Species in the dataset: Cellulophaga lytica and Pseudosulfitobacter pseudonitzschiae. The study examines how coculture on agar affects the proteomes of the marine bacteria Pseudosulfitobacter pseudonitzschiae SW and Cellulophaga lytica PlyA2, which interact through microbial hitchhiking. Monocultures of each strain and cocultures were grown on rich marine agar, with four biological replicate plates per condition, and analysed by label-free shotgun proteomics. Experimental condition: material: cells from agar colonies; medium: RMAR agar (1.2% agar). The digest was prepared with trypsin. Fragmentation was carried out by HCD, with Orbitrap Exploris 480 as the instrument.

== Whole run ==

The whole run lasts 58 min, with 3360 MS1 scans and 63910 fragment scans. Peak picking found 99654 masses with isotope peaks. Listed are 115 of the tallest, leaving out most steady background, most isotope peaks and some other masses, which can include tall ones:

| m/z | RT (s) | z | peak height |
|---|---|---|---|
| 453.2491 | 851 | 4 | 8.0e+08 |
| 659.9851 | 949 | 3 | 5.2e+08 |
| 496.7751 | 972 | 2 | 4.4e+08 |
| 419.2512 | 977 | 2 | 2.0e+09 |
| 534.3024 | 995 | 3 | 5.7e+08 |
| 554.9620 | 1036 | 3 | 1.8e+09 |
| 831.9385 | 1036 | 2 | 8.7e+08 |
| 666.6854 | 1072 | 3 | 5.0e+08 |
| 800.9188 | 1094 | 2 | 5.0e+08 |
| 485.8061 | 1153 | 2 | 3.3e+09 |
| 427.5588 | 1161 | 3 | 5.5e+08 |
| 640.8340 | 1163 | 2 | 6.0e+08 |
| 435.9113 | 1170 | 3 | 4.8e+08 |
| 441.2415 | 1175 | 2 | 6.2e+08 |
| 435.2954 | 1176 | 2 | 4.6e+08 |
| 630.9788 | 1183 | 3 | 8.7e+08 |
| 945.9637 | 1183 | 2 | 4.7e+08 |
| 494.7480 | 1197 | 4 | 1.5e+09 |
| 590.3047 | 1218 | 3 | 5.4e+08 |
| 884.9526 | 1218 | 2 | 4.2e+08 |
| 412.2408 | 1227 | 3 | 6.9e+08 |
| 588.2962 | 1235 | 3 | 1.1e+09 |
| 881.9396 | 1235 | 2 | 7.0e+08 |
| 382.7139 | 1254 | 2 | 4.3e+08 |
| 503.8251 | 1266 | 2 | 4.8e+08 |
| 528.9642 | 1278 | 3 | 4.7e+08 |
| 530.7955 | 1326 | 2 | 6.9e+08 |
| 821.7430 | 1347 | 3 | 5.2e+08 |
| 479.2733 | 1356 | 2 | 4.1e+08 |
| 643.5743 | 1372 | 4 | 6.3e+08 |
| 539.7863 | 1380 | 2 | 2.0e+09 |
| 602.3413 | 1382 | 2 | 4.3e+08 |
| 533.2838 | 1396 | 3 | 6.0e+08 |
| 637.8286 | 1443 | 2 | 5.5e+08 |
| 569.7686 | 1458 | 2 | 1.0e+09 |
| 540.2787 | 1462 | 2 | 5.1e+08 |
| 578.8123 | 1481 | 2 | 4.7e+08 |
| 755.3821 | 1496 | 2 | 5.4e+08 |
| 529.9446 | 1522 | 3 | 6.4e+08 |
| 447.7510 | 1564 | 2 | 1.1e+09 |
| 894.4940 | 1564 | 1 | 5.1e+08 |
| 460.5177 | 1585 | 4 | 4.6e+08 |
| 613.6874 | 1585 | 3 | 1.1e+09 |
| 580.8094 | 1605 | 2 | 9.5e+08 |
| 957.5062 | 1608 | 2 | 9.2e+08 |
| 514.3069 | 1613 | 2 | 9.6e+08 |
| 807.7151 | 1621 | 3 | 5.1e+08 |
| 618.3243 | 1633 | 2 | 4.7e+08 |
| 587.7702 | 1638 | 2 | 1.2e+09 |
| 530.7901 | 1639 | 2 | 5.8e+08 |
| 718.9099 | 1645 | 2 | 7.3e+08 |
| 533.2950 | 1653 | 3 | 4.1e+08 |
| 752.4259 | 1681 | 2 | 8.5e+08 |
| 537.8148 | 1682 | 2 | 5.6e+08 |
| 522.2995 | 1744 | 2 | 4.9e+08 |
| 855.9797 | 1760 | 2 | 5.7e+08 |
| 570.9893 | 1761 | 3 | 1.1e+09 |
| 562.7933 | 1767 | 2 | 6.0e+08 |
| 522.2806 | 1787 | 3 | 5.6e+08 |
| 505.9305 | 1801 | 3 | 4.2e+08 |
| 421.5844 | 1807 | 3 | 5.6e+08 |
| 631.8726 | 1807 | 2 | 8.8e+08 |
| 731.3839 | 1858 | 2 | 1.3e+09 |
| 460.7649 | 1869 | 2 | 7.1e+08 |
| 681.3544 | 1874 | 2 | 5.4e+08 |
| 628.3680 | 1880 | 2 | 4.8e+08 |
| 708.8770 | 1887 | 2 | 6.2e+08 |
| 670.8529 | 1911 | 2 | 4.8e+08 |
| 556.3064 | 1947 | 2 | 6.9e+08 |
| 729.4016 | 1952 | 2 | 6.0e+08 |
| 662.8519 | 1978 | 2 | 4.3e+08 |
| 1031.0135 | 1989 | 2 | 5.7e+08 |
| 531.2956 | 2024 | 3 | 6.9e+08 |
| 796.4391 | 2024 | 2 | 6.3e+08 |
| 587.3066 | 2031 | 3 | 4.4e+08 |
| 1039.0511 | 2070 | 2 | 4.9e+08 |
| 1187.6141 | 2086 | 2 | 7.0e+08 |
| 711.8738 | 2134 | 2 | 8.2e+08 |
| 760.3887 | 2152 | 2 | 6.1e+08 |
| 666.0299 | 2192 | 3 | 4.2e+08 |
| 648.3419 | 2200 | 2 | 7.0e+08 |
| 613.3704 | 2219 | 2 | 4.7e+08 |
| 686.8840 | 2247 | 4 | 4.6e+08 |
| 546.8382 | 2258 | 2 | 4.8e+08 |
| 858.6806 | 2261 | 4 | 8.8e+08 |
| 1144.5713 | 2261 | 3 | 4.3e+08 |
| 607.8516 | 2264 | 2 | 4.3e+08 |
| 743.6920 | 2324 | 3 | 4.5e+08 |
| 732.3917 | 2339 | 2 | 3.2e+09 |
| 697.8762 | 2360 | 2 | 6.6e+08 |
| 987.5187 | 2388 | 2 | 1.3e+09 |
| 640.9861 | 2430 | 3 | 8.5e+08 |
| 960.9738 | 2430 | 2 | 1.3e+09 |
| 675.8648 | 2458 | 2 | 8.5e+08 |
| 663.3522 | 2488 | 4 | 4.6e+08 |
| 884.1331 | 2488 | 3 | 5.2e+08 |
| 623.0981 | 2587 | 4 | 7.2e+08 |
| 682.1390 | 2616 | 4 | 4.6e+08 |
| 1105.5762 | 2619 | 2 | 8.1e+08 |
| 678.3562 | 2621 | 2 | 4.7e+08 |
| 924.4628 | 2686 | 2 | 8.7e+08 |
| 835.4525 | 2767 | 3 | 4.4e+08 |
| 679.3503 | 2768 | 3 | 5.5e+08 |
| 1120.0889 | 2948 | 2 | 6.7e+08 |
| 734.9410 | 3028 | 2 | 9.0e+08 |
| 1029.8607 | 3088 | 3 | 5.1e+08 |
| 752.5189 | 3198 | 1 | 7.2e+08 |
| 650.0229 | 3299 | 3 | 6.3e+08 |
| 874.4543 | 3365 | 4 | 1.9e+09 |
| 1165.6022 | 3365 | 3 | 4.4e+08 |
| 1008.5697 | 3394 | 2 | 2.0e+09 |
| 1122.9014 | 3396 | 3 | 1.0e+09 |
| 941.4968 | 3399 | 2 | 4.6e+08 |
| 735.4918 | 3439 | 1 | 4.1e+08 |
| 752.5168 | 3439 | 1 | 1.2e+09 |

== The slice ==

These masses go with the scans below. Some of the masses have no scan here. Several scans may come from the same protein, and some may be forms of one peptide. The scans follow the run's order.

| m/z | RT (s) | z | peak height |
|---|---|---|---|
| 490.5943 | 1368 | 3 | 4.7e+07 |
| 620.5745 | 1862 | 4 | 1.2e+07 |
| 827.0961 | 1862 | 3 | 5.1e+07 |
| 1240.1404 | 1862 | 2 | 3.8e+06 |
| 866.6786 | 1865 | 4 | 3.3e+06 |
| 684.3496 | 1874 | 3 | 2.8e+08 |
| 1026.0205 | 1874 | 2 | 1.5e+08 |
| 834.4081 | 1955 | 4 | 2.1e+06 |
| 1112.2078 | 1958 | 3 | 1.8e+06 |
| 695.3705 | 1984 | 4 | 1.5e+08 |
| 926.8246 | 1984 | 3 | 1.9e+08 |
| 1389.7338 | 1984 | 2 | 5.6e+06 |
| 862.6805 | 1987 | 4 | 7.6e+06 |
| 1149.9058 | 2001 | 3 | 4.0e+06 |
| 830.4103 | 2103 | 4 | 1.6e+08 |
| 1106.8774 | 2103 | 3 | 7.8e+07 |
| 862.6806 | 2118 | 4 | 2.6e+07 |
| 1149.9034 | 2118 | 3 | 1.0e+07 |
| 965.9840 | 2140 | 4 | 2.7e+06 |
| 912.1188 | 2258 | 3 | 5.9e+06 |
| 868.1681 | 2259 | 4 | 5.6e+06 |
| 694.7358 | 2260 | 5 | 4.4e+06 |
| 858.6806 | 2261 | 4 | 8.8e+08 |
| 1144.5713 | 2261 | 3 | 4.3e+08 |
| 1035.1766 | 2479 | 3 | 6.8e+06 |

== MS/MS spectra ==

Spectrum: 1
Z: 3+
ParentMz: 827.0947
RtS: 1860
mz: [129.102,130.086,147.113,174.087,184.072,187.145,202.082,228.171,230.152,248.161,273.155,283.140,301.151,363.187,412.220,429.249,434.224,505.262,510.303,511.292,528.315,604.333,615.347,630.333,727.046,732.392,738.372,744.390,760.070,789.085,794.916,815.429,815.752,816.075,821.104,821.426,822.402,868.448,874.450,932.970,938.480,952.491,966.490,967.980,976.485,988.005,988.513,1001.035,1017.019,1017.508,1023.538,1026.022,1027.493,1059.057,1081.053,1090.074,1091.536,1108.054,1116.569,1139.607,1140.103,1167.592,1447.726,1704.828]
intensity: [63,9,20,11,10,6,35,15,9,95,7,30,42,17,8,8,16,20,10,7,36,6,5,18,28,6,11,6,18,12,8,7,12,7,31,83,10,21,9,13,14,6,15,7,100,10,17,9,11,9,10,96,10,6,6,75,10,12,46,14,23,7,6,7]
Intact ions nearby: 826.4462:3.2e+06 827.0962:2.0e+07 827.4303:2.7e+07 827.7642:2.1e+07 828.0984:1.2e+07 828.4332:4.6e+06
Suggested sequence: NSVKVSEFLSEERLEQVAADTK - 99%
From: Malate dehydrogenase (mdh, F0RGC3)
Labelled peaks:
129.102	y1-H2O
130.086	y1-NH3
147.113	y1
174.087	a2
184.072	b2-H2O
202.082	b2
228.171	int VK
230.152	y2-H2O
248.161	y2
273.155	a3
283.140	b3-H2O
301.151	b3
363.187	y3
412.220	b4-NH3
429.249	b4
434.224	y4
505.262	y5
510.303	b5-H2O
511.292	b5-NH3
528.315	b5
604.333	y6
615.347	b6
630.333	y11²⁺
727.046	y19³⁺
732.392	y7
738.372	y13²⁺
744.390	b7
760.070	y20³⁺
789.085	y21³⁺
794.916	y14²⁺
821.426	precursor-NH3³⁺
868.448	y15²⁺
874.450	b15²⁺
932.970	y16²⁺
938.480	b16²⁺
967.980	y17-NH3²⁺
976.485	y17²⁺
988.005	b17²⁺
988.513	b17²⁺ isotope
1017.019	y18-H2O²⁺
1017.508	y18-NH3²⁺
1023.538	b18²⁺
1026.022	y18²⁺
1059.057	b19²⁺
1081.053	y19-H2O²⁺
1090.074	y19²⁺
1108.054	b20-NH3²⁺
1116.569	b20²⁺
1139.607	y20²⁺
1140.103	y20²⁺ isotope

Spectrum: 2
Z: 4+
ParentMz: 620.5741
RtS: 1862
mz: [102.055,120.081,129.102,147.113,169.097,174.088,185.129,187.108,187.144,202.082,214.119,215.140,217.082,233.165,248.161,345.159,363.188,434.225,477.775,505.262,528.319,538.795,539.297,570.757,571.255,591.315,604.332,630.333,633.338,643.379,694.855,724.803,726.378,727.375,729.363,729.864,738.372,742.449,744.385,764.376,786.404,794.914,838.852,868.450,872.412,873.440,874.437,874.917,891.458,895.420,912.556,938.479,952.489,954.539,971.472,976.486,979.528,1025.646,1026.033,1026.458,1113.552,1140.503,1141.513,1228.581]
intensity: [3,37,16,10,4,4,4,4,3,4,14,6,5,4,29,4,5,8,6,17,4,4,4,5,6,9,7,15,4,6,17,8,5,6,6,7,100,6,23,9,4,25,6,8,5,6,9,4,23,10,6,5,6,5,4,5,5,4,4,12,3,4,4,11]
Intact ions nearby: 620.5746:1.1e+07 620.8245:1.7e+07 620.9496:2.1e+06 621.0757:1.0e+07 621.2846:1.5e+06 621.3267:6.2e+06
Same neutral mass as scan 1, in a different charge state and at about the same time. The peaks in common include scan 1's y4, y5, y6, y11²⁺, y13²⁺, y14²⁺, y15²⁺ and y17²⁺.
Suggested sequence: NSVKVSEFLSEERLEQVAADTK - 99%
From: Malate dehydrogenase (mdh, F0RGC3)
Labelled peaks:
102.055	Imm-E
120.081	Imm-F
129.102	y1-H2O
147.113	y1
169.097	int SV-H2O
174.088	a2
187.108	int SV
202.082	b2
217.082	int SE
248.161	y2
363.188	y3
434.225	y4
505.262	y5
528.319	b5
604.332	y6
630.333	y11²⁺
694.855	y12²⁺
726.378	b7-H2O
729.363	y13-H2O²⁺
729.864	y13-NH3²⁺
738.372	y13²⁺
744.385	b7
786.404	y14-NH3²⁺
794.914	y14²⁺
868.450	y15²⁺
873.440	b8-H2O
891.458	b8
938.479	b16²⁺
976.486	y17²⁺

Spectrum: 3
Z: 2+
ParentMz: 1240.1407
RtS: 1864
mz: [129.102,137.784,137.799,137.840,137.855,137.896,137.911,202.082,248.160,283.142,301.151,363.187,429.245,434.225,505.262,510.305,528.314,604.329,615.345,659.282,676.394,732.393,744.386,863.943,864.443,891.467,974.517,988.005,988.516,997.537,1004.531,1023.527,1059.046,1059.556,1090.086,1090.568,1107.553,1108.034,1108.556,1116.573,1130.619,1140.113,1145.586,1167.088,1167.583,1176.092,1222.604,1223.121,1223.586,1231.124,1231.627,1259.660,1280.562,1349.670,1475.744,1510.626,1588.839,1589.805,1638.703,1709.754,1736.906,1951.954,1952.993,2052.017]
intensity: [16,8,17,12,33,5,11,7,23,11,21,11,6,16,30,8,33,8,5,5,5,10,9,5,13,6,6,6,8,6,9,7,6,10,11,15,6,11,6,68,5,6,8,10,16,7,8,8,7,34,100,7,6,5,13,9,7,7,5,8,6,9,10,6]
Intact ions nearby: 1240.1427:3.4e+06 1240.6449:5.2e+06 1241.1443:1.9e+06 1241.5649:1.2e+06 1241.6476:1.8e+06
The same neutral mass as scan 2, in a different charge state and at about the same time. Recurring here: that scan's b5, b7, b8, y2, y3, y4, y5 and y6.
Suggested sequence: NSVKVSEFLSEERLEQVAADTK - 99%
From: Malate dehydrogenase (mdh, F0RGC3)
Labelled peaks:
129.102	y1-H2O
202.082	b2
248.160	y2
283.142	b3-H2O
301.151	b3
363.187	y3
429.245	b4
434.225	y4
505.262	y5
510.305	b5-H2O
528.314	b5
604.329	y6
615.345	b6
732.393	y7
744.386	b7
891.467	b8
974.517	y9
988.005	b17²⁺
1004.531	b9
1023.527	b18²⁺
1059.046	b19²⁺
1059.556	b19²⁺ isotope
1107.553	b20-H2O²⁺
1108.034	b20-NH3²⁺
1116.573	b20²⁺
1130.619	y10
1167.088	b21²⁺
1167.583	b21²⁺ isotope
1231.124	precursor-H2O²⁺
1231.627	precursor-NH3²⁺
1259.660	y11
1349.670	b12
1475.744	y13
1588.839	y14
1951.954	y17

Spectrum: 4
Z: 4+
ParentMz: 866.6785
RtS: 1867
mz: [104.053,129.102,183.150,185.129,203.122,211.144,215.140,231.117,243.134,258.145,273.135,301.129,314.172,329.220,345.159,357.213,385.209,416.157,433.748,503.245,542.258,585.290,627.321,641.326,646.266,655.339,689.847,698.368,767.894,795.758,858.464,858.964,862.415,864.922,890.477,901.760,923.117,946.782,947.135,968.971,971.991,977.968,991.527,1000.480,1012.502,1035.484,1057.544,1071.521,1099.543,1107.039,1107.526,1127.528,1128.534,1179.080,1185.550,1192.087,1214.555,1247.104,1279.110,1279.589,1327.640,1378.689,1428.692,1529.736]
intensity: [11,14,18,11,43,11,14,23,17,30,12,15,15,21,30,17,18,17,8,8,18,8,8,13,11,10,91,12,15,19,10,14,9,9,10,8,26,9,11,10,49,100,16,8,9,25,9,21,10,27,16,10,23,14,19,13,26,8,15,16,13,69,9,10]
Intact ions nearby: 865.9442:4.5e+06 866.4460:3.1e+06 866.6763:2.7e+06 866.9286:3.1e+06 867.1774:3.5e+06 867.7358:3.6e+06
Suggested sequence: LAEALEAPISDVDGM[+15.9949]VIGGHSDTGM[+15.9949]VPLTAHATR - 60%
From: Malate dehydrogenase (mdh, F0RGC3), if the peptide is right
Labelled peaks:
104.053	Imm-M
185.129	b2
314.172	b3
357.213	a4
385.209	b4
433.748	y8²⁺
627.321	y12-NH3²⁺
698.368	b7
862.415	y17²⁺

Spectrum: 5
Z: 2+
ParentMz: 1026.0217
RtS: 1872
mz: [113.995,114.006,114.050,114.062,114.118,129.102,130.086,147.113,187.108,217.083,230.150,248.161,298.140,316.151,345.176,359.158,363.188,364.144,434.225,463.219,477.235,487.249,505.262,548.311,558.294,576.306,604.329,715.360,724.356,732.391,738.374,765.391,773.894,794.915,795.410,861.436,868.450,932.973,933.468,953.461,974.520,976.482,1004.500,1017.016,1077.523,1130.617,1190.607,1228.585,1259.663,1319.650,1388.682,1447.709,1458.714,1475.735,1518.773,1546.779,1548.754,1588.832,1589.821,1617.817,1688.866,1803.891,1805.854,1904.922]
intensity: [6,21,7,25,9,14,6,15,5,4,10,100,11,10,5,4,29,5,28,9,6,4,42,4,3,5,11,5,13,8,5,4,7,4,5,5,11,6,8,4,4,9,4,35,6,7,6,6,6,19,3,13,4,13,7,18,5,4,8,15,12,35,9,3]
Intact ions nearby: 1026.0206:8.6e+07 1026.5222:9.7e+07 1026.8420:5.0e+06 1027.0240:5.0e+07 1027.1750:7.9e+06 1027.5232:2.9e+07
Against scan 1, the neutral mass is about 428.23 Da lighter. Shared peaks include that scan's y5, y6, y7, y13²⁺, y14²⁺, y15²⁺, y16²⁺ and y17²⁺. Shifted by that mass, divided by the ion's charge: that scan's b6 to 187.108 (b2 here), b7 to 316.151 (b3 here), b16²⁺ to 724.356 (b12²⁺ here), b17²⁺ to 773.894 (b13²⁺ here).
Suggested sequence: VSEFLSEERLEQVAADTK - 99%
From: Malate dehydrogenase (mdh, F0RGC3)
Labelled peaks:
129.102	y1-H2O
130.086	y1-NH3
147.113	y1
187.108	b2
217.083	int SE
230.150	y2-H2O
248.161	y2
298.140	b3-H2O
316.151	b3
345.176	y3-H2O
359.158	int AADT
363.188	y3
434.225	y4
463.219	b4
477.235	int SEFL
487.249	y5-H2O
505.262	y5
548.311	a5
558.294	b5-H2O
576.306	b5
604.329	y6
715.360	y7-NH3
724.356	b12²⁺
732.391	y7
738.374	y13²⁺
773.894	b13²⁺
794.915	y14²⁺
795.410	y14²⁺ isotope
861.436	y8
868.450	y15²⁺
932.973	y16²⁺
933.468	y16²⁺ isotope
974.520	y9
976.482	y17²⁺
1017.016	precursor-H2O²⁺
1077.523	b9
1130.617	y10
1190.607	b10
1259.663	y11
1319.650	b11
1447.709	b12
1458.714	y13-NH3
1475.735	y13
1518.773	a13
1546.779	b13
1588.832	y14
1589.821	a14
1617.817	b14
1688.866	b15
1803.891	b16
1904.922	b17

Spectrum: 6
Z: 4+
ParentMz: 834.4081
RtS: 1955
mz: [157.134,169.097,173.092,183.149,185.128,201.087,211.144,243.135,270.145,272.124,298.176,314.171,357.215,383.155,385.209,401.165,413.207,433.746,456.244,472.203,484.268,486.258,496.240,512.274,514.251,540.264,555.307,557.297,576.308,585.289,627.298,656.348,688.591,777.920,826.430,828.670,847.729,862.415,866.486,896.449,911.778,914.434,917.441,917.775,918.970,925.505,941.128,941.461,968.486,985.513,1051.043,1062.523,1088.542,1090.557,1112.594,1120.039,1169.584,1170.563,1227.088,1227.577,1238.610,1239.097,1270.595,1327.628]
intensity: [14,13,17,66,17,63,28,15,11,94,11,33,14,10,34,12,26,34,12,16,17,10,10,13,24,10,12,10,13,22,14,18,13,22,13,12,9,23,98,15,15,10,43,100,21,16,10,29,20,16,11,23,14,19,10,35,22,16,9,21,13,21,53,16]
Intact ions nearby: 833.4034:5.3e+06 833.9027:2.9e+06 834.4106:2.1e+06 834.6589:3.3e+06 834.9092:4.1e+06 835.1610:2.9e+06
Suggested sequence: AEALEAPISDVDGMVIGGHSDTGM[+15.9949]VPLTAHATR - 98%
From: Malate dehydrogenase (mdh, F0RGC3)
Labelled peaks:
157.134	int AL-CO
169.097	int AP
173.092	a2
183.149	int PI-CO
185.128	int AL
201.087	b2
211.144	int PI
243.135	int LE
272.124	b3
298.176	int PIS
314.171	int EAL
357.215	a4
385.209	b4
413.207	int PISD
433.746	y8²⁺
484.268	y4
486.258	a5
496.240	b5-H2O
512.274	int PISDV
514.251	b5
555.307	y5
557.297	a6
576.308	y11-H2O²⁺
585.289	b6
627.298	int PISDVD
656.348	y6
862.415	y17²⁺
866.486	y8
917.441	y27³⁺
917.775	y27³⁺ isotope
918.970	y18²⁺
941.128	y28³⁺
941.461	y28³⁺ isotope
968.486	y19²⁺
1062.523	y21²⁺
1088.542	y32³⁺
1112.594	y10
1120.039	y22²⁺
1169.584	y23²⁺
1227.088	y24²⁺
1270.595	y25²⁺

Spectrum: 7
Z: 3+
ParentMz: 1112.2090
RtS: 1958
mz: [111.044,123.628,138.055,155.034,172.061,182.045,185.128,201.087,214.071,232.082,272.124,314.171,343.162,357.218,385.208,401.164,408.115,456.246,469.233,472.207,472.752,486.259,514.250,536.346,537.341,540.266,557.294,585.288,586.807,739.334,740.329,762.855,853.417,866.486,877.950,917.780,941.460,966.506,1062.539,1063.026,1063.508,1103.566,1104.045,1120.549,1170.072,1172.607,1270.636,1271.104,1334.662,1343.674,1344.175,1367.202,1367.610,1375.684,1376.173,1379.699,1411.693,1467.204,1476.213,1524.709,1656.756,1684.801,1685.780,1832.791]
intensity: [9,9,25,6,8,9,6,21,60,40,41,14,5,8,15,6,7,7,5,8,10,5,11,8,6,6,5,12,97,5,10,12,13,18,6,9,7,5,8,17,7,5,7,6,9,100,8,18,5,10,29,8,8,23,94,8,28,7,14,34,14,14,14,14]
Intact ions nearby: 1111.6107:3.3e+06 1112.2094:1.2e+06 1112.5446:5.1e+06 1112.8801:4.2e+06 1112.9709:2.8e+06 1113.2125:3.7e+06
The same neutral mass as scan 6, at another charge and at about the same time. The peaks in common include scan 6's b2, b3, b4, b5, b6 and y8.
Suggested sequence: AEALEAPISDVDGMVIGGHSDTGM[+15.9949]VPLTAHATR - 55% or AEALEAPISDVDGM[+15.9949]VIGGHSDTGMVPLTAHATR - 30%
Too few site-determining ions to place the modification firmly.
From: Malate dehydrogenase (mdh, F0RGC3)
Labelled peaks, taking the likeliest candidate:
201.087	b2
272.124	b3
385.208	b4
486.259	a5
514.250	b5
557.294	a6
585.288	b6
866.486	y8
1467.204	y29-NH3²⁺

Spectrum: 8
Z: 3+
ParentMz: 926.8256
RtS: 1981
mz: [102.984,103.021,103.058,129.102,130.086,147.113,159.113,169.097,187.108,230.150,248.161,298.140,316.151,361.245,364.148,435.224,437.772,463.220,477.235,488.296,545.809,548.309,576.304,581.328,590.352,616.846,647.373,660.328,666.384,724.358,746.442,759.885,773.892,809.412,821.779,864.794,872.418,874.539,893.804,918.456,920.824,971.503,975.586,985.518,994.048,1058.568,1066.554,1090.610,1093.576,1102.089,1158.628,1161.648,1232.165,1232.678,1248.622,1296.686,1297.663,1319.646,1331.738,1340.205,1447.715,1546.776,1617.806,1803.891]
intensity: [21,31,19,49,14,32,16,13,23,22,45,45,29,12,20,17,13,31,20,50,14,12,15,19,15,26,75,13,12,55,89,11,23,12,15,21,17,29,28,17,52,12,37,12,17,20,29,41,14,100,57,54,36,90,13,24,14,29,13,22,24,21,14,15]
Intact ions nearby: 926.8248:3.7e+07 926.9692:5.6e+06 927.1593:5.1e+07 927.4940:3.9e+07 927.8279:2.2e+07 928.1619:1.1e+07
Against scan 5, this peptide measures about 727.43 Da heavier. Recurring here: scan 5's b12, b12²⁺, b13, b13²⁺, b14, b16, y1 and y2. Moved by the same mass, divided by the ion's charge: scan 5's y3 to 1090.610 (y11 here), y4 to 1161.648 (y12 here), y5 to 1232.678 (y13 here), y13²⁺ to 1102.089 (y21²⁺ here), y14²⁺ to 1158.628 (y22²⁺ here).
Suggested sequence: VSEFLSEERLEQVAADTKVGGATLTK - 99%
From: Malate dehydrogenase (mdh, F0RGC3)
Labelled peaks:
129.102	y1-H2O
130.086	y1-NH3
147.113	y1
159.113	a2
169.097	b2-H2O
187.108	b2
230.150	y2-H2O
248.161	y2
298.140	b3-H2O
316.151	b3
361.245	y3
364.148	int SEF
435.224	a4
437.772	y9²⁺
463.220	b4
477.235	int SEFL
488.296	y10²⁺
545.809	y11²⁺
548.309	a5
576.304	b5
581.328	y12²⁺
590.352	y6
616.846	y13²⁺
647.373	y7
660.328	b11²⁺
666.384	y14²⁺
724.358	b12²⁺
746.442	y8
773.892	b13²⁺
809.412	b14²⁺
821.779	y23³⁺
864.794	y24³⁺
874.539	y9
893.804	y25³⁺
920.824	precursor-H2O³⁺
975.586	y10
994.048	y19²⁺
1058.568	y20²⁺
1066.554	b19²⁺
1090.610	y11
1093.576	y21-NH3²⁺
1102.089	y21²⁺
1158.628	y22²⁺
1161.648	y12
1232.165	y23²⁺
1232.678	y13
1296.686	y24²⁺
1319.646	b11
1340.205	y25²⁺
1447.715	b12
1546.776	b13
1617.806	b14
1803.891	b16

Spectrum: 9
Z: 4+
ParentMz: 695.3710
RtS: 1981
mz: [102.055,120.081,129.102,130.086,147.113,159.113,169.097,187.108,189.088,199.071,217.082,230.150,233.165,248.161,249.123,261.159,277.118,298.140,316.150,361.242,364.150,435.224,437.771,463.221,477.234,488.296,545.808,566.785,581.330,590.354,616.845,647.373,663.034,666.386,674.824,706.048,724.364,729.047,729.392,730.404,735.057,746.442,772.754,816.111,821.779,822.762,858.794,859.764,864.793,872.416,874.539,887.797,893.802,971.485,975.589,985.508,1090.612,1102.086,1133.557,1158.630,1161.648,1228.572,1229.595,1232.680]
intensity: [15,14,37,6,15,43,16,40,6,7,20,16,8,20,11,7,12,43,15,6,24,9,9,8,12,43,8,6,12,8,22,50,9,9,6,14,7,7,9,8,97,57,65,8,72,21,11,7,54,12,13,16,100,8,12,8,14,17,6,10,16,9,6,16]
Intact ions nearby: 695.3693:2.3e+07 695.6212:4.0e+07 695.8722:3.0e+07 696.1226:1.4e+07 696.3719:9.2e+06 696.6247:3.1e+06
The same neutral mass as scan 8, at another charge and at about the same time. The peaks in common include that scan's y13, y13²⁺, y14²⁺, y21²⁺, y22²⁺, y23³⁺, y24³⁺ and y25³⁺.
Suggested sequence: VSEFLSEERLEQVAADTKVGGATLTK - 99%
From: Malate dehydrogenase (mdh, F0RGC3)
Labelled peaks:
102.055	Imm-E
120.081	Imm-F
129.102	y1-H2O
130.086	y1-NH3
147.113	y1
159.113	a2
169.097	b2-H2O
187.108	b2
189.088	int SE-CO
199.071	int SE-H2O
217.082	int SE
230.150	y2-H2O
233.165	int FL-CO
248.161	y2
249.123	int EF-CO
261.159	int FL
277.118	int EF
298.140	b3-H2O
316.150	b3
361.242	y3
364.150	int SEF
435.224	a4
437.771	y9²⁺
463.221	b4
477.234	int SEFL
488.296	y10²⁺
545.808	y11²⁺
581.330	y12²⁺
590.354	y6
616.845	y13²⁺
647.373	y7
663.034	y19³⁺
666.386	y14²⁺
706.048	y20³⁺
724.364	b12²⁺
730.404	y15²⁺
735.057	y21³⁺
746.442	y8
772.754	y22³⁺
821.779	y23³⁺
864.793	y24³⁺
874.539	y9
893.802	y25³⁺
975.589	y10
1090.612	y11
1102.086	y21²⁺
1158.630	y22²⁺
1161.648	y12
1232.680	y13

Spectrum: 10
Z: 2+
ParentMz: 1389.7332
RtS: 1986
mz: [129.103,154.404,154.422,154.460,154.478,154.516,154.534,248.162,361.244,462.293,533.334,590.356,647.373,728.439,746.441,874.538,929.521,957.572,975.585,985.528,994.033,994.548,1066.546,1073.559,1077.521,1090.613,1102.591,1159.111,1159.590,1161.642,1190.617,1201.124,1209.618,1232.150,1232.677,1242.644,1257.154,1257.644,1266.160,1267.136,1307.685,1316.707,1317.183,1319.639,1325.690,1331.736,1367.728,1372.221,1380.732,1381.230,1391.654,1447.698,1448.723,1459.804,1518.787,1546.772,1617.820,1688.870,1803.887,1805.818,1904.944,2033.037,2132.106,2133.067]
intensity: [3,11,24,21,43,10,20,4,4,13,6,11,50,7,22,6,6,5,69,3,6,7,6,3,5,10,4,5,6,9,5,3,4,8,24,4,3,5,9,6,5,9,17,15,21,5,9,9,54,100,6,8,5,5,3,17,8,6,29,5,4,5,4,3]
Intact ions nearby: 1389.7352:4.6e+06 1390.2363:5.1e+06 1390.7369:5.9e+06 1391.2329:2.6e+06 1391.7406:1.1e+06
Same neutral mass as scan 9, at another charge and at about the same time. Recurring here: scan 9's y6, y7, y8, y9, y10, y11, y12 and y13.
Suggested sequence: VSEFLSEERLEQVAADTKVGGATLTK - 99%
From: Malate dehydrogenase (mdh, F0RGC3)
Labelled peaks:
129.103	y1-H2O
248.162	y2
361.244	y3
462.293	y4
533.334	y5
590.356	y6
647.373	y7
728.439	y8-H2O
746.441	y8
874.538	y9
929.521	y18²⁺
957.572	y10-H2O
975.585	y10
985.528	y19-NH3²⁺
994.033	y19²⁺
1066.546	b19²⁺
1077.521	b9
1090.613	y11
1161.642	y12
1190.617	b10
1209.618	b23²⁺
1232.150	y23²⁺
1232.677	y13
1257.154	b24-H2O²⁺
1257.644	b24-NH3²⁺
1266.160	b24²⁺
1307.685	b25-H2O²⁺
1319.639	b11
1331.736	y14
1380.732	precursor-H2O²⁺
1381.230	precursor-NH3²⁺
1447.698	b12
1459.804	y15
1518.787	a13
1546.772	b13
1617.820	b14
1688.870	b15
1803.887	b16
1904.944	b17
2033.037	b18
2132.106	b19

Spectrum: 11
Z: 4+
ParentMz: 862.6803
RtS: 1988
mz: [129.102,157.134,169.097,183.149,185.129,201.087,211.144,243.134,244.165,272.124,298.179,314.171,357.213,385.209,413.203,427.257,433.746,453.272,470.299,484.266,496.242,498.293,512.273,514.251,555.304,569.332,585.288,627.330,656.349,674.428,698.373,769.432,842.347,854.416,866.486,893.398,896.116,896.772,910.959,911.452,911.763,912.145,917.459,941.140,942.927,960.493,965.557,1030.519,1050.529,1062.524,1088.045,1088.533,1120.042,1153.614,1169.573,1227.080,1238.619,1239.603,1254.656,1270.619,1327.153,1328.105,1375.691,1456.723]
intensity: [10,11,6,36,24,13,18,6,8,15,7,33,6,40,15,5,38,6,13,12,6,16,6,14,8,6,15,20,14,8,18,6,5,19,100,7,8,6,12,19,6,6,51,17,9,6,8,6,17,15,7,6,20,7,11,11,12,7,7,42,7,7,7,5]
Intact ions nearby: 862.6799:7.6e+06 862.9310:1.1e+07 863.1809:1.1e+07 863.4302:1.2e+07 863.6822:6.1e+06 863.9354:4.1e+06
Compared with scan 6, this peptide measures about 113.09 Da heavier. The peaks in common include that scan's y8²⁺, y21²⁺, y22²⁺, y23²⁺, y24²⁺, y27³⁺, y28³⁺ and y32³⁺. Shifted by that mass: scan 6's b2 to 314.171 (b3 here), b3 to 385.209 (b4 here), b4 to 498.293 (b5 here), b5 to 627.330 (b6 here), b6 to 698.373 (b7 here).
Suggested sequence: LAEALEAPISDVDGM[+15.9949]VIGGHSDTGMVPLTAHATR - 99%
From: Malate dehydrogenase (mdh, F0RGC3)
Labelled peaks:
157.134	a2
169.097	int AP
183.149	int PI-CO
185.129	b2
201.087	int AE
211.144	int PI
243.134	int LE
272.124	int AEA
298.179	int PIS
314.171	b3
357.213	a4
385.209	b4
413.203	int PISD
433.746	y8²⁺
470.299	a5
484.266	y4
498.293	b5
512.273	int PISDV
555.304	y5
627.330	b6
656.349	y6
698.373	b7
769.432	y7
854.416	y17²⁺
866.486	y8
910.959	y18²⁺
911.452	y18²⁺ isotope
917.459	y27³⁺
941.140	y28³⁺
960.493	y19²⁺
965.557	y9
1030.519	y21-CH4SO²⁺
1062.524	y21²⁺
1088.533	y32³⁺
1120.042	y22²⁺
1153.614	y11
1169.573	y23²⁺
1227.080	y24²⁺
1254.656	y12
1327.153	y26²⁺
1456.723	y14

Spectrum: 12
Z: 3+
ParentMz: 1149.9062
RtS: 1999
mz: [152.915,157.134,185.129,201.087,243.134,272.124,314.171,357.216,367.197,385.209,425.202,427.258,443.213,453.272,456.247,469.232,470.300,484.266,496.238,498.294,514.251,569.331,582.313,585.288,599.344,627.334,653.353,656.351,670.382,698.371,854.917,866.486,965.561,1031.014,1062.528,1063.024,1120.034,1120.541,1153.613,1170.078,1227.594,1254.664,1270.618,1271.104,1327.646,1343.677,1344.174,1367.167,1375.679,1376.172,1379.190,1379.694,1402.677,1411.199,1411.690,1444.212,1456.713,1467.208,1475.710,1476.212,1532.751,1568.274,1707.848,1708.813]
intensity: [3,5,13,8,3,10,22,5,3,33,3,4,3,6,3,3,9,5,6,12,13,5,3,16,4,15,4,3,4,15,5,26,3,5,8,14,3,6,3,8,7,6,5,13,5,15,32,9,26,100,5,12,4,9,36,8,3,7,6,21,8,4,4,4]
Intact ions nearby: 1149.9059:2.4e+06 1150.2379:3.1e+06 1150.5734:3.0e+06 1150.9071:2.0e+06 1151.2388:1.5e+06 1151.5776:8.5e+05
Same neutral mass as scan 11, in a different charge state and at about the same time. The peaks in common include scan 11's y6, y8, y9, y11, y12, y14, y21²⁺ and y22²⁺.
Suggested sequence: LAEALEAPISDVDGM[+15.9949]VIGGHSDTGMVPLTAHATR - 99%
From: Malate dehydrogenase (mdh, F0RGC3)
Labelled peaks:
157.134	a2
185.129	b2
272.124	int AEA
314.171	b3
357.216	a4
367.197	b4-H2O
385.209	b4
443.213	int EALE
470.300	a5
484.266	y4
498.294	b5
599.344	a6
627.334	b6
656.351	y6
670.382	a7
698.371	b7
866.486	y8
965.561	y9
1031.014	b21-H2O²⁺
1062.528	y21²⁺
1063.024	y21²⁺ isotope
1120.034	y22²⁺
1120.541	y22²⁺ isotope
1153.613	y11
1254.664	y12
1270.618	y25²⁺
1343.677	y27-CH4SO²⁺
1344.174	y27-CH4SO²⁺ isotope
1367.167	y27-NH3²⁺
1375.679	y27²⁺
1379.190	y28-CH4SO²⁺
1379.694	y28-CH4SO²⁺ isotope
1402.677	y28-NH3²⁺
1411.199	y28²⁺
1456.713	y14
1467.208	y29-NH3²⁺
1475.710	y29²⁺
1707.848	y17

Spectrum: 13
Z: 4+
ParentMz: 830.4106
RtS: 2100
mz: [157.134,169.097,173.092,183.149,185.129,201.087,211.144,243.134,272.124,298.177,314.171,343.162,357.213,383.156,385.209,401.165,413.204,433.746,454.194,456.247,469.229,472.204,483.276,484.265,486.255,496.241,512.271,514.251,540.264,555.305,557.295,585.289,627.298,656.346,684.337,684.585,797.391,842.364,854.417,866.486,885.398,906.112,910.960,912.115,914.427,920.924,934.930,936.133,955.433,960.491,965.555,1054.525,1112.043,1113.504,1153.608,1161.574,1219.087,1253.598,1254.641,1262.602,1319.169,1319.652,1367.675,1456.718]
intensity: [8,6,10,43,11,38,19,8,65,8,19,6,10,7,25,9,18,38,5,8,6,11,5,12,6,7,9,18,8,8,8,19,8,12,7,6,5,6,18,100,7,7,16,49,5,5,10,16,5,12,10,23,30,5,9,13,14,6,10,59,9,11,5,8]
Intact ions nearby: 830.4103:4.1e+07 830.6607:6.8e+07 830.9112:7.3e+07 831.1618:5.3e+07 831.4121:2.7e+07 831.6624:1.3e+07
Against scan 6, the neutral mass is about 15.99 Da lighter. Recurring here: scan 6's b4, b5, b6, y4, y5, y6, y8 and y8²⁺. Moved by the same mass, divided by the ion's charge: scan 6's y17²⁺ to 854.417, y18²⁺ to 910.960, y19²⁺ to 960.491, y21²⁺ to 1054.525, y22²⁺ to 1112.043.
Suggested sequence: AEALEAPISDVDGMVIGGHSDTGMVPLTAHATR - 99%
From: Malate dehydrogenase (mdh, F0RGC3)
Labelled peaks:
157.134	int AL-CO
169.097	int AP
173.092	a2
183.149	int PI-CO
185.129	int AL
201.087	b2
211.144	int PI
243.134	int LE
272.124	b3
298.177	int PIS
314.171	int EAL
357.213	a4
385.209	b4
413.204	int PISD
433.746	y8²⁺
483.276	y9²⁺
484.265	y4
486.255	a5
496.241	b5-H2O
512.271	int PISDV
514.251	b5
555.305	y5
557.295	a6
585.289	b6
627.298	int PISDVD
656.346	y6
684.337	y20³⁺
797.391	y15²⁺
854.417	y17²⁺
866.486	y8
910.960	y18²⁺
912.115	y27³⁺
960.491	y19²⁺
965.555	y9
1054.525	y21²⁺
1112.043	y22²⁺
1153.608	y11
1161.574	y23²⁺
1219.087	y24²⁺
1253.598	y25-H2O²⁺
1262.602	y25²⁺
1367.675	y27²⁺
1456.718	y14

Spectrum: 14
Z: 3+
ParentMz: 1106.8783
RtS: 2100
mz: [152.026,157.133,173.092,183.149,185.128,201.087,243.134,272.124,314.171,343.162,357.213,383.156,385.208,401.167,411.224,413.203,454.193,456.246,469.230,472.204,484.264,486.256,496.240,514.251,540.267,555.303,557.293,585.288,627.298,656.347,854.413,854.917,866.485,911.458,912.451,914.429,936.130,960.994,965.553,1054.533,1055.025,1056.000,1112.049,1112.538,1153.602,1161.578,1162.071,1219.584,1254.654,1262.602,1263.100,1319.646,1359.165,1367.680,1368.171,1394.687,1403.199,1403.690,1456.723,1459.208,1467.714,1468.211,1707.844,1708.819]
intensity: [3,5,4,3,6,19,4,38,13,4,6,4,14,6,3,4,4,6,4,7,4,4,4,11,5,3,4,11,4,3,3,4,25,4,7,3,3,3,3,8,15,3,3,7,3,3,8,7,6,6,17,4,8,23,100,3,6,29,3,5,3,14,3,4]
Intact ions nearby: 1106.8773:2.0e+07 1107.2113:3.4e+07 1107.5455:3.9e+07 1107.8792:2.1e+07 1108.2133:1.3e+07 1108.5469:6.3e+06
Same neutral mass as scan 13, at another charge and at about the same time. Shared peaks include that scan's y11, y14, y17²⁺, y21²⁺, y22²⁺, y23²⁺, y25²⁺ and y27²⁺.
Suggested sequence: AEALEAPISDVDGMVIGGHSDTGMVPLTAHATR - 99%
From: Malate dehydrogenase (mdh, F0RGC3)
Labelled peaks:
157.133	int AL-CO
173.092	a2
185.128	int AL
201.087	b2
243.134	int LE
272.124	b3
314.171	int EAL
357.213	a4
385.208	b4
411.224	int LEAP
413.203	int PISD
484.264	y4
486.256	a5
496.240	b5-H2O
514.251	b5
555.303	y5
557.293	a6
585.288	b6
627.298	int PISDVD
656.347	y6
854.413	y17²⁺
854.917	y17²⁺ isotope
866.485	y8
965.553	y9
1054.533	y21²⁺
1112.049	y22²⁺
1153.602	y11
1161.578	y23²⁺
1162.071	y23²⁺ isotope
1254.654	y12
1262.602	y25²⁺
1263.100	y25²⁺ isotope
1359.165	y27-NH3²⁺
1367.680	y27²⁺
1394.687	y28-NH3²⁺
1403.199	y28²⁺
1456.723	y14
1459.208	y29-NH3²⁺
1467.714	y29²⁺
1707.844	y17

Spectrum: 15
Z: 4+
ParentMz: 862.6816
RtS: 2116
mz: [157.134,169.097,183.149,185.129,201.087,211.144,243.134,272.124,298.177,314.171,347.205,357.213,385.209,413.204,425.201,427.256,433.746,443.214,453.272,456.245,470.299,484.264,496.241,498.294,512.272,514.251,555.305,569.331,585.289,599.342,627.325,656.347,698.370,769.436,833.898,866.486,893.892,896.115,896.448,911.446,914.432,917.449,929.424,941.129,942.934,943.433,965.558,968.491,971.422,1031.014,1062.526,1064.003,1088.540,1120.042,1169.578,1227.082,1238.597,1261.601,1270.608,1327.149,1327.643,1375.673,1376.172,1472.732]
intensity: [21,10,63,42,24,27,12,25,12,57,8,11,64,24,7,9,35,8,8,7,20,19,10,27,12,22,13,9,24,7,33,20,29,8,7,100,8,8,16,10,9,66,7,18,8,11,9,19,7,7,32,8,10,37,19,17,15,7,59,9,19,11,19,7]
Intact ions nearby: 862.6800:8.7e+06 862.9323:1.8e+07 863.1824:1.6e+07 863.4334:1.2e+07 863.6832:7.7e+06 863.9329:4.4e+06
Same neutral mass as scan 12, at another charge, but 2 min later. A modification may sit on another residue here, which would move the fragments between the two sites. Shared peaks include that scan's y4, y6, y8, y9, y21²⁺, y22²⁺, y25²⁺ and y27²⁺.
Suggested sequence: LAEALEAPISDVDGMVIGGHSDTGM[+15.9949]VPLTAHATR - 99%
From: Malate dehydrogenase (mdh, F0RGC3)
Labelled peaks:
157.134	a2
169.097	int AP
183.149	int PI-CO
185.129	b2
201.087	int AE
211.144	int PI
243.134	int LE
272.124	int AEA
298.177	int PIS
314.171	b3
347.205	y3
357.213	a4
385.209	b4
413.204	int PISD
433.746	y8²⁺
443.214	int EALE
470.299	a5
484.264	y4
498.294	b5
512.272	int PISDV
555.305	y5
656.347	y6
698.370	b7
769.436	y7
833.898	y16²⁺
866.486	y8
917.449	y27³⁺
941.129	y28³⁺
965.558	y9
968.491	y19²⁺
1062.526	y21²⁺
1088.540	y32³⁺
1120.042	y22²⁺
1169.578	y23²⁺
1227.082	y24²⁺
1238.597	y25-CH4SO²⁺
1261.601	y25-H2O²⁺
1270.608	y25²⁺
1327.149	y26²⁺
1327.643	y26²⁺ isotope
1375.673	y27²⁺
1376.172	y27²⁺ isotope
1472.732	y14

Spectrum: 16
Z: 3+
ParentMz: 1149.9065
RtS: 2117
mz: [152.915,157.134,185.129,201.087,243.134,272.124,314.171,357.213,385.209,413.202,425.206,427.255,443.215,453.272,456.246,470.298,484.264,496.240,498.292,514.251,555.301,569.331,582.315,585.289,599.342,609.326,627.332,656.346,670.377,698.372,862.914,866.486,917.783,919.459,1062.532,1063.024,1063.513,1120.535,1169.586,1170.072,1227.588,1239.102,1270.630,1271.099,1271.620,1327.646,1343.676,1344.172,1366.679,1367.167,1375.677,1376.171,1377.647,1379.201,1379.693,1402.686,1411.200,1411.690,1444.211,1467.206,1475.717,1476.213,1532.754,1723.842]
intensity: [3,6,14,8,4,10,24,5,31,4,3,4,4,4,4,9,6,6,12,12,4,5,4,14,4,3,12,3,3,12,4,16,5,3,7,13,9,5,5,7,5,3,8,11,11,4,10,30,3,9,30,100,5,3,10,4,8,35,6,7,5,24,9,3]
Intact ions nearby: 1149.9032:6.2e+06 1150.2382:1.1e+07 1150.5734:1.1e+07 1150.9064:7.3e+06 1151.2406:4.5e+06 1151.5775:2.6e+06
Same neutral mass as scan 15, in a different charge state and at about the same time. The peaks in common include scan 15's b7, y4, y5, y6, y8, y21²⁺, y23²⁺ and y27²⁺.
Suggested sequence: LAEALEAPISDVDGMVIGGHSDTGM[+15.9949]VPLTAHATR - 65% or LAEALEAPISDVDGM[+15.9949]VIGGHSDTGMVPLTAHATR - 20%
Too few site-determining ions to place the modification firmly.
From: Malate dehydrogenase (mdh, F0RGC3)
Labelled peaks, taking the likeliest candidate:
157.134	a2
185.129	b2
272.124	int AEA
314.171	b3
357.213	a4
385.209	b4
413.202	int PISD
443.215	int EALE
470.298	a5
484.264	y4
498.292	b5
555.301	y5
599.342	a6
609.326	b6-H2O
627.332	b6
656.346	y6
670.377	a7
698.372	b7
866.486	y8
1062.532	y21²⁺
1063.024	y21²⁺ isotope
1169.586	y23²⁺
1343.676	y27-CH4SO²⁺
1344.172	y27-CH4SO²⁺ isotope
1366.679	y27-H2O²⁺
1367.167	y27-NH3²⁺
1375.677	y27²⁺
1402.686	y28-NH3²⁺
1411.200	y28²⁺
1467.206	y29-NH3²⁺
1475.717	y29²⁺
1723.842	y17

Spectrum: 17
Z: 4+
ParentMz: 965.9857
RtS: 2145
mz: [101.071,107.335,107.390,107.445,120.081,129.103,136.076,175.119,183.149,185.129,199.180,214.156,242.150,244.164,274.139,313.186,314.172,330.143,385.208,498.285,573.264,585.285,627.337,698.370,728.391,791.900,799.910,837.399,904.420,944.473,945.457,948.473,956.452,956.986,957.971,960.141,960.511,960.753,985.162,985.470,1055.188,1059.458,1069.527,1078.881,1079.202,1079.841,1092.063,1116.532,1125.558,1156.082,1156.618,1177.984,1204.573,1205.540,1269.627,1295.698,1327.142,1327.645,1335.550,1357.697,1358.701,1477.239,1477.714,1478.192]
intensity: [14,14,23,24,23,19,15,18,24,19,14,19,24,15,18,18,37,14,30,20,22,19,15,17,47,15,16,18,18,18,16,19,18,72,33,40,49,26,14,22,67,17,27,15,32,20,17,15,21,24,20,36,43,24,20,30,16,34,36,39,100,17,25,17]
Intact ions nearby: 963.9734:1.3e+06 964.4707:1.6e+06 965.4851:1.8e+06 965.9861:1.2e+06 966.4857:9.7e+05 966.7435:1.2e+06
Suggested sequence: LAEALEAPISDVDGMVIGGHSDTGMVPLTAHATRN[+0.9840]SVK - 50%
From: Malate dehydrogenase (mdh, F0RGC3), if the peptide is right
Labelled peaks:
129.103	y1-H2O
185.129	b2
314.172	b3
385.208	b4
498.285	b5
627.337	b6
698.370	b7
985.162	y29³⁺
1055.188	y31³⁺
1078.881	y32³⁺
1125.558	y22²⁺
1295.698	y12
1477.239	y29²⁺

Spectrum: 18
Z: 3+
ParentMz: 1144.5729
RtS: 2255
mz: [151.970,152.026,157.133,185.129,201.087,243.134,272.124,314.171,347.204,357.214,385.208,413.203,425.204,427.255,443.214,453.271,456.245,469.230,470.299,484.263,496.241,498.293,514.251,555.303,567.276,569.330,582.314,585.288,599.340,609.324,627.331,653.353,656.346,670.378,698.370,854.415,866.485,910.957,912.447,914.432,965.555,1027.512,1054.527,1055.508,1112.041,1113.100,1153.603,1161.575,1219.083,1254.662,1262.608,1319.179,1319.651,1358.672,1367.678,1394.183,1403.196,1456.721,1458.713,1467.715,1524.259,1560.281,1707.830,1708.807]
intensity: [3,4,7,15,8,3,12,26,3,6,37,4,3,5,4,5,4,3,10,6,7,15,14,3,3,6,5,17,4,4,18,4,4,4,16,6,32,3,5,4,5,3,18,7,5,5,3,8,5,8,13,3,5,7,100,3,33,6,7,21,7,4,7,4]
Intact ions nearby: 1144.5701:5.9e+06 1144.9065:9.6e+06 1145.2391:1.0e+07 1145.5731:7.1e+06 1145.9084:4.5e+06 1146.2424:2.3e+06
Relative to scan 11, this peptide measures about 16.00 Da lighter. Recurring here: scan 11's y6, y8, y9, y11, y12, y14, y17²⁺ and y18²⁺. Moved by the same mass, divided by the ion's charge: that scan's y21²⁺ to 1054.527, y22²⁺ to 1112.041, y23²⁺ to 1161.575, y24²⁺ to 1219.083.
Suggested sequence: LAEALEAPISDVDGMVIGGHSDTGMVPLTAHATR - 99%
From: Malate dehydrogenase (mdh, F0RGC3)
Labelled peaks:
157.133	a2
185.129	b2
201.087	int AE
243.134	int LE
272.124	int AEA
314.171	b3
347.204	y3
357.214	a4
385.208	b4
413.203	int PISD
443.214	int EALE
470.299	a5
484.263	y4
498.293	b5
555.303	y5
599.340	a6
609.324	b6-H2O
627.331	b6
656.346	y6
670.378	a7
698.370	b7
854.415	y17²⁺
866.485	y8
910.957	y18²⁺
965.555	y9
1054.527	y21²⁺
1112.041	y22²⁺
1153.603	y11
1161.575	y23²⁺
1219.083	y24²⁺
1254.662	y12
1262.608	y25²⁺
1358.672	y27-H2O²⁺
1367.678	y27²⁺
1394.183	y28-H2O²⁺
1403.196	y28²⁺
1456.721	y14
1458.713	y29-H2O²⁺
1467.715	y29²⁺
1524.259	y30²⁺
1707.830	y17

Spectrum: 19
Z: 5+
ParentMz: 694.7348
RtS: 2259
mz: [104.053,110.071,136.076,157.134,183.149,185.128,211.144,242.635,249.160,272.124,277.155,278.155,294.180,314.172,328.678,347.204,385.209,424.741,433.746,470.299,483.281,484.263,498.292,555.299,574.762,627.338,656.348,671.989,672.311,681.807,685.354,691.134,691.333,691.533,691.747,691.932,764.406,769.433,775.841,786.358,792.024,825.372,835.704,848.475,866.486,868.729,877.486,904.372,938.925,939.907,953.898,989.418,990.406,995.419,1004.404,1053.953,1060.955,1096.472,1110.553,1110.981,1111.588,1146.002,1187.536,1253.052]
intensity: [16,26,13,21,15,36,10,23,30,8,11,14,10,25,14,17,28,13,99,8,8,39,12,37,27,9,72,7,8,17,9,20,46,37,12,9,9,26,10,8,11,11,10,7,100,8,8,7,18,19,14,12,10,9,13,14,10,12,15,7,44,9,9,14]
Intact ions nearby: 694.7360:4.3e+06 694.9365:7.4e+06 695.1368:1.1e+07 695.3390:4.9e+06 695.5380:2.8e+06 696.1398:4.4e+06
Suggested sequence: LAEALEAPISDVDGMVIGGHSDTGMVPLTAHATR with a calcium ion in place of two protons (+37.947 Da); the site is not settled - 40%
From: Malate dehydrogenase (mdh, F0RGC3), if the peptide is right
Labelled peaks:
104.053	Imm-M
110.071	Imm-H
157.134	a2
183.149	int PI-CO
185.128	b2
211.144	int PI
242.635	y4²⁺
272.124	int AEA
278.155	y5²⁺
314.172	b3
328.678	y6²⁺
347.204	y3
385.209	b4
424.741	y8-H2O²⁺
433.746	y8²⁺
470.299	a5
483.281	y9²⁺
484.263	y4
498.292	b5
555.299	y5
627.338	b6
656.348	y6
685.354	y13²⁺
691.134	precursor-H2O⁵⁺
691.333	precursor-NH3⁵⁺
691.533	precursor-NH3⁵⁺ isotope
769.433	y7
848.475	y8-H2O
866.486	y8
1187.536	b24²⁺
1253.052	b25²⁺

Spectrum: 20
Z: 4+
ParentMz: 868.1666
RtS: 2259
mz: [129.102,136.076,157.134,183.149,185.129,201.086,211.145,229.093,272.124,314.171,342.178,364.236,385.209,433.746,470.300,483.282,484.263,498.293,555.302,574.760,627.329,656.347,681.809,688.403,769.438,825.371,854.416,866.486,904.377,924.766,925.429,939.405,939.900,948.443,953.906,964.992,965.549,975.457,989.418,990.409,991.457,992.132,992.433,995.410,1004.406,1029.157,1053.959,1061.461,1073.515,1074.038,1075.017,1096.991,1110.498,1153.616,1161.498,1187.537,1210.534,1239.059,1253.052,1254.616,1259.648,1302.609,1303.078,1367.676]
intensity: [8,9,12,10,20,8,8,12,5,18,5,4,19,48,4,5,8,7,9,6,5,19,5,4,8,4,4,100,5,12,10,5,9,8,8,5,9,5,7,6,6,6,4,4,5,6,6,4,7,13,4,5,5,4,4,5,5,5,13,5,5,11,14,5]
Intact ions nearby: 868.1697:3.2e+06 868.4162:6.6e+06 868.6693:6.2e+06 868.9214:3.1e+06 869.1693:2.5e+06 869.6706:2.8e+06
Suggested sequence: LAEALEAPISDVDGMVIGGHSDTGMVPLTAHATR, carrying a calcium ion in place of two protons (+37.947 Da) at an undetermined site - 40%
From: Malate dehydrogenase (mdh, F0RGC3), if the peptide is right
Labelled peaks:
157.134	a2
183.149	int PI-CO
185.129	b2
201.086	int AE
211.145	int PI
272.124	int AEA
314.171	b3
385.209	b4
433.746	y8²⁺
470.300	a5
483.282	y9²⁺
484.263	y4
498.293	b5
555.302	y5
656.347	y6
769.438	y7
854.416	y17²⁺
866.486	y8
924.766	y27³⁺
948.443	y28³⁺
965.549	y9
991.457	y29³⁺
1029.157	y30³⁺
1153.616	y11
1187.537	b24²⁺
1253.052	b25²⁺

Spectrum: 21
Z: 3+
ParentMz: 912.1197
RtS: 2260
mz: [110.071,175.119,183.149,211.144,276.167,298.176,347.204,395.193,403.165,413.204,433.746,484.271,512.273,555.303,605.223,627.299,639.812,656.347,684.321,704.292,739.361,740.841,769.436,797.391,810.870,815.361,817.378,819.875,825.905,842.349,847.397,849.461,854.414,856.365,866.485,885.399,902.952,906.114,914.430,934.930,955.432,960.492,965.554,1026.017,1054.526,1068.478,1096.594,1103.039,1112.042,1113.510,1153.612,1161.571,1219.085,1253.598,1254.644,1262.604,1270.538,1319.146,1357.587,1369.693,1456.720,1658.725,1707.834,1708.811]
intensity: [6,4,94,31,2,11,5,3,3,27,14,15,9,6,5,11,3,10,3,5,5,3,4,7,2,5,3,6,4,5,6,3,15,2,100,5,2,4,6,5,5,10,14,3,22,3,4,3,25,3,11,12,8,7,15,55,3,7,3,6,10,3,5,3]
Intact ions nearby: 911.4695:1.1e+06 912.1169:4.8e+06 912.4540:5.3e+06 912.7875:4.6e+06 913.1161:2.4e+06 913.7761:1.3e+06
Against scan 14, this peptide measures about 584.28 Da lighter. The peaks in common include that scan's y11, y14, y17, y17²⁺, y21²⁺, y22²⁺, y23²⁺ and y25²⁺.
Suggested sequence: PISDVDGMVIGGHSDTGMVPLTAHATR - 99%
From: Malate dehydrogenase (mdh, F0RGC3)
Labelled peaks:
110.071	Imm-H
175.119	y1
183.149	a2
211.144	b2
276.167	y2
298.176	b3
347.204	y3
395.193	b4-H2O
403.165	int VDGM
413.204	b4
433.746	y8²⁺
512.273	b5
555.303	y5
627.299	b6
639.812	b13²⁺
656.347	y6
684.321	b7
740.841	b15²⁺
769.436	y7
797.391	y15²⁺
810.870	b17-H2O²⁺
815.361	b8
819.875	b17²⁺
825.905	y16²⁺
849.461	y8-NH3
854.414	y17²⁺
866.485	y8
885.399	b18²⁺
906.114	precursor-H2O³⁺
914.430	b9
934.930	b19²⁺
960.492	y19²⁺
965.554	y9
1026.017	y20²⁺
1054.526	y21²⁺
1096.594	y10
1103.039	y22-H2O²⁺
1112.042	y22²⁺
1153.612	y11
1161.571	y23²⁺
1219.085	y24²⁺
1253.598	y25-H2O²⁺
1262.604	y25²⁺
1319.146	y26²⁺
1369.693	y13
1456.720	y14
1707.834	y17

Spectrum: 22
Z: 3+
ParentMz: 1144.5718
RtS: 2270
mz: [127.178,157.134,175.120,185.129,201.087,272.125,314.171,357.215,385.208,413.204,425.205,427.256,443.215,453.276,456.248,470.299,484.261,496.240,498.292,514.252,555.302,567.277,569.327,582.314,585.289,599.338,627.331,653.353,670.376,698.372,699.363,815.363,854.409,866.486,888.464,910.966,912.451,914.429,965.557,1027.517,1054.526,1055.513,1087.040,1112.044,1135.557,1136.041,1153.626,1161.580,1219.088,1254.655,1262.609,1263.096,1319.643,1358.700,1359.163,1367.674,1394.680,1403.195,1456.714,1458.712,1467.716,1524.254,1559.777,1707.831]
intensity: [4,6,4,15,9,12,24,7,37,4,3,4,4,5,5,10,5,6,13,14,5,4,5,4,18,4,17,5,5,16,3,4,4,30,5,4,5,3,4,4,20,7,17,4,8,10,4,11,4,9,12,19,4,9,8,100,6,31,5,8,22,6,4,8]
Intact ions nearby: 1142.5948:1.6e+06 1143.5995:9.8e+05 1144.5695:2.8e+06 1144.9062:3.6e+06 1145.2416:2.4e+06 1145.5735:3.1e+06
The same precursor as scan 18 and at about the same time. Shared peaks include scan 18's y22²⁺, y23²⁺, y24²⁺, y25²⁺, y27²⁺, y28²⁺, y29²⁺ and y30²⁺.
Suggested sequence: LAEALEAPISDVDGMVIGGHSDTGMVPLTAHATR - 99%
From: Malate dehydrogenase (mdh, F0RGC3)
Labelled peaks:
157.134	a2
175.120	y1
185.129	b2
201.087	int AE
272.125	int AEA
314.171	b3
357.215	a4
385.208	b4
413.204	int PISD
443.215	int EALE
470.299	a5
484.261	y4
498.292	b5
555.302	y5
599.338	a6
627.331	b6
670.376	a7
698.372	b7
854.409	y17²⁺
866.486	y8
910.966	y18²⁺
965.557	y9
1054.526	y21²⁺
1112.044	y22²⁺
1153.626	y11
1161.580	y23²⁺
1219.088	y24²⁺
1254.655	y12
1262.609	y25²⁺
1359.163	y27-NH3²⁺
1367.674	y27²⁺
1394.680	y28-NH3²⁺
1403.195	y28²⁺
1456.714	y14
1458.712	y29-H2O²⁺
1467.716	y29²⁺
1524.254	y30²⁺
1559.777	y31²⁺
1707.831	y17

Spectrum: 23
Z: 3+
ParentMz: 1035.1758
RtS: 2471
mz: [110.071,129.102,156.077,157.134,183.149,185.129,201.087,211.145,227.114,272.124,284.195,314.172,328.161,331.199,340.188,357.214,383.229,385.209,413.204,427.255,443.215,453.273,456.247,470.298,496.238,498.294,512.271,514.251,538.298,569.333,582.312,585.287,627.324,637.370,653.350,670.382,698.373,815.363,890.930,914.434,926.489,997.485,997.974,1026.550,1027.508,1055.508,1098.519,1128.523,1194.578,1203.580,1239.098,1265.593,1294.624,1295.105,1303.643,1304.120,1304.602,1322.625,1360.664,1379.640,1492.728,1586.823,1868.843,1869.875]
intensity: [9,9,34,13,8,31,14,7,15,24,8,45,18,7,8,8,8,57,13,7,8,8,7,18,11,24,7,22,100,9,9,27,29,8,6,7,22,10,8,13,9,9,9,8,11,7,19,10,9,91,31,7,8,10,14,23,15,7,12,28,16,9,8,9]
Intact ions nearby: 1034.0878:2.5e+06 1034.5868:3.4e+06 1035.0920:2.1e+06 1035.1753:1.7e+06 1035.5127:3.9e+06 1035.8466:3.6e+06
Compared with scan 22, the neutral mass is about 328.19 Da lighter. The peaks in common include scan 22's b2, b3, b4, b5 and b7. Moved by the same mass: that scan's y4 to 156.077 (y1 here), y5 to 227.114 (y2 here), y8 to 538.298 (y5 here), y9 to 637.370 (y6 here), y14 to 1128.523 (y11 here).
Suggested sequence: LAEALEAPISDVDGMVIGGHSDTGMVPLTAH - 99%
From: Malate dehydrogenase (mdh, F0RGC3)
Labelled peaks:
110.071	Imm-H
156.077	y1
157.134	a2
183.149	int PI-CO
185.129	b2
201.087	int AE
211.145	int PI
227.114	y2
272.124	int AEA
314.172	b3
328.161	y3
357.214	a4
383.229	int PLTA
385.209	b4
413.204	int PISD
443.215	int EALE
470.298	a5
498.294	b5
512.271	int PISDV
538.298	y5
637.370	y6
670.382	a7
698.373	b7
926.489	y9
997.485	y20²⁺
1098.519	y22²⁺
1128.523	y11
1194.578	y24-H2O²⁺
1203.580	y24²⁺
1239.098	y25²⁺
1265.593	y12
1294.624	y26-H2O²⁺
1304.602	y13-H2O
1322.625	y13
1379.640	y14
1492.728	y15

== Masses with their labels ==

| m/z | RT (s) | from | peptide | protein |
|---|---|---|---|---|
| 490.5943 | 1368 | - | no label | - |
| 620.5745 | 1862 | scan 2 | NSVKVSEFLSEERLEQVAADTK | mdh |
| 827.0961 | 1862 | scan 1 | NSVKVSEFLSEERLEQVAADTK | mdh |
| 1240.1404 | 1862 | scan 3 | NSVKVSEFLSEERLEQVAADTK | mdh |
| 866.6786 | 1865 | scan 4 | LAEALEAPISDVDGM[+15.9949]VIGGHSDTGM[+15.9949]VPLTAHATR (uncertain) | mdh, if the peptide is right |
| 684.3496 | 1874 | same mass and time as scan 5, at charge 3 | VSEFLSEERLEQVAADTK | mdh |
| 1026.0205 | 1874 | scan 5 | VSEFLSEERLEQVAADTK | mdh |
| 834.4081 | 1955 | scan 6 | AEALEAPISDVDGMVIGGHSDTGM[+15.9949]VPLTAHATR | mdh |
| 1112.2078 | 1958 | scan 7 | AEALEAPISDVDGMVIGGHSDTGM[+15.9949]VPLTAHATR (site uncertain) | mdh |
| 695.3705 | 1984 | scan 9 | VSEFLSEERLEQVAADTKVGGATLTK | mdh |
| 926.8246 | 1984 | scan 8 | VSEFLSEERLEQVAADTKVGGATLTK | mdh |
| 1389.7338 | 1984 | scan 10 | VSEFLSEERLEQVAADTKVGGATLTK | mdh |
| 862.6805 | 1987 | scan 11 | LAEALEAPISDVDGM[+15.9949]VIGGHSDTGMVPLTAHATR | mdh |
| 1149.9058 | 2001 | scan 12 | LAEALEAPISDVDGM[+15.9949]VIGGHSDTGMVPLTAHATR | mdh |
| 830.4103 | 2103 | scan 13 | AEALEAPISDVDGMVIGGHSDTGMVPLTAHATR | mdh |
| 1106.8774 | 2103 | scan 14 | AEALEAPISDVDGMVIGGHSDTGMVPLTAHATR | mdh |
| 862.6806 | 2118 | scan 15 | LAEALEAPISDVDGMVIGGHSDTGM[+15.9949]VPLTAHATR | mdh |
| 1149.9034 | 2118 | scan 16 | LAEALEAPISDVDGMVIGGHSDTGM[+15.9949]VPLTAHATR (site uncertain) | mdh |
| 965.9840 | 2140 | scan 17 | LAEALEAPISDVDGMVIGGHSDTGMVPLTAHATRN[+0.9840]SVK (only a guess) | mdh, if the peptide is right |
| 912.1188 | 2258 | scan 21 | PISDVDGMVIGGHSDTGMVPLTAHATR | mdh |
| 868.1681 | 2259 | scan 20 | LAEALEAPISDVDGMVIGGHSDTGMVPLTAHATR plus a calcium ion in place of two protons (+37.947 Da), site not determined (only a guess) | mdh, if the peptide is right |
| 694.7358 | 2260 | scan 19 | LAEALEAPISDVDGMVIGGHSDTGMVPLTAHATR and a calcium ion in place of two protons (+37.947 Da), position not fixed by the fragments (only a guess) | mdh, if the peptide is right |
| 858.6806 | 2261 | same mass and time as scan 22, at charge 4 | LAEALEAPISDVDGMVIGGHSDTGMVPLTAHATR | mdh |
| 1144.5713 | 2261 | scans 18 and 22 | LAEALEAPISDVDGMVIGGHSDTGMVPLTAHATR | mdh |
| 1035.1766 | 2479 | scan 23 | LAEALEAPISDVDGMVIGGHSDTGMVPLTAH | mdh |

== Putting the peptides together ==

- Scans 1, 2, 3, 5, 6, 7, 8, 9, 10, 11, 12, 13, 14, 15, 16, 18, 21, 22 and 23: 7 peptides of Malate dehydrogenase (mdh, F0RGC3). These scans cover residues 156-219 of its 308 residues. Scans 4, 17, 19 and 20 may belong here too.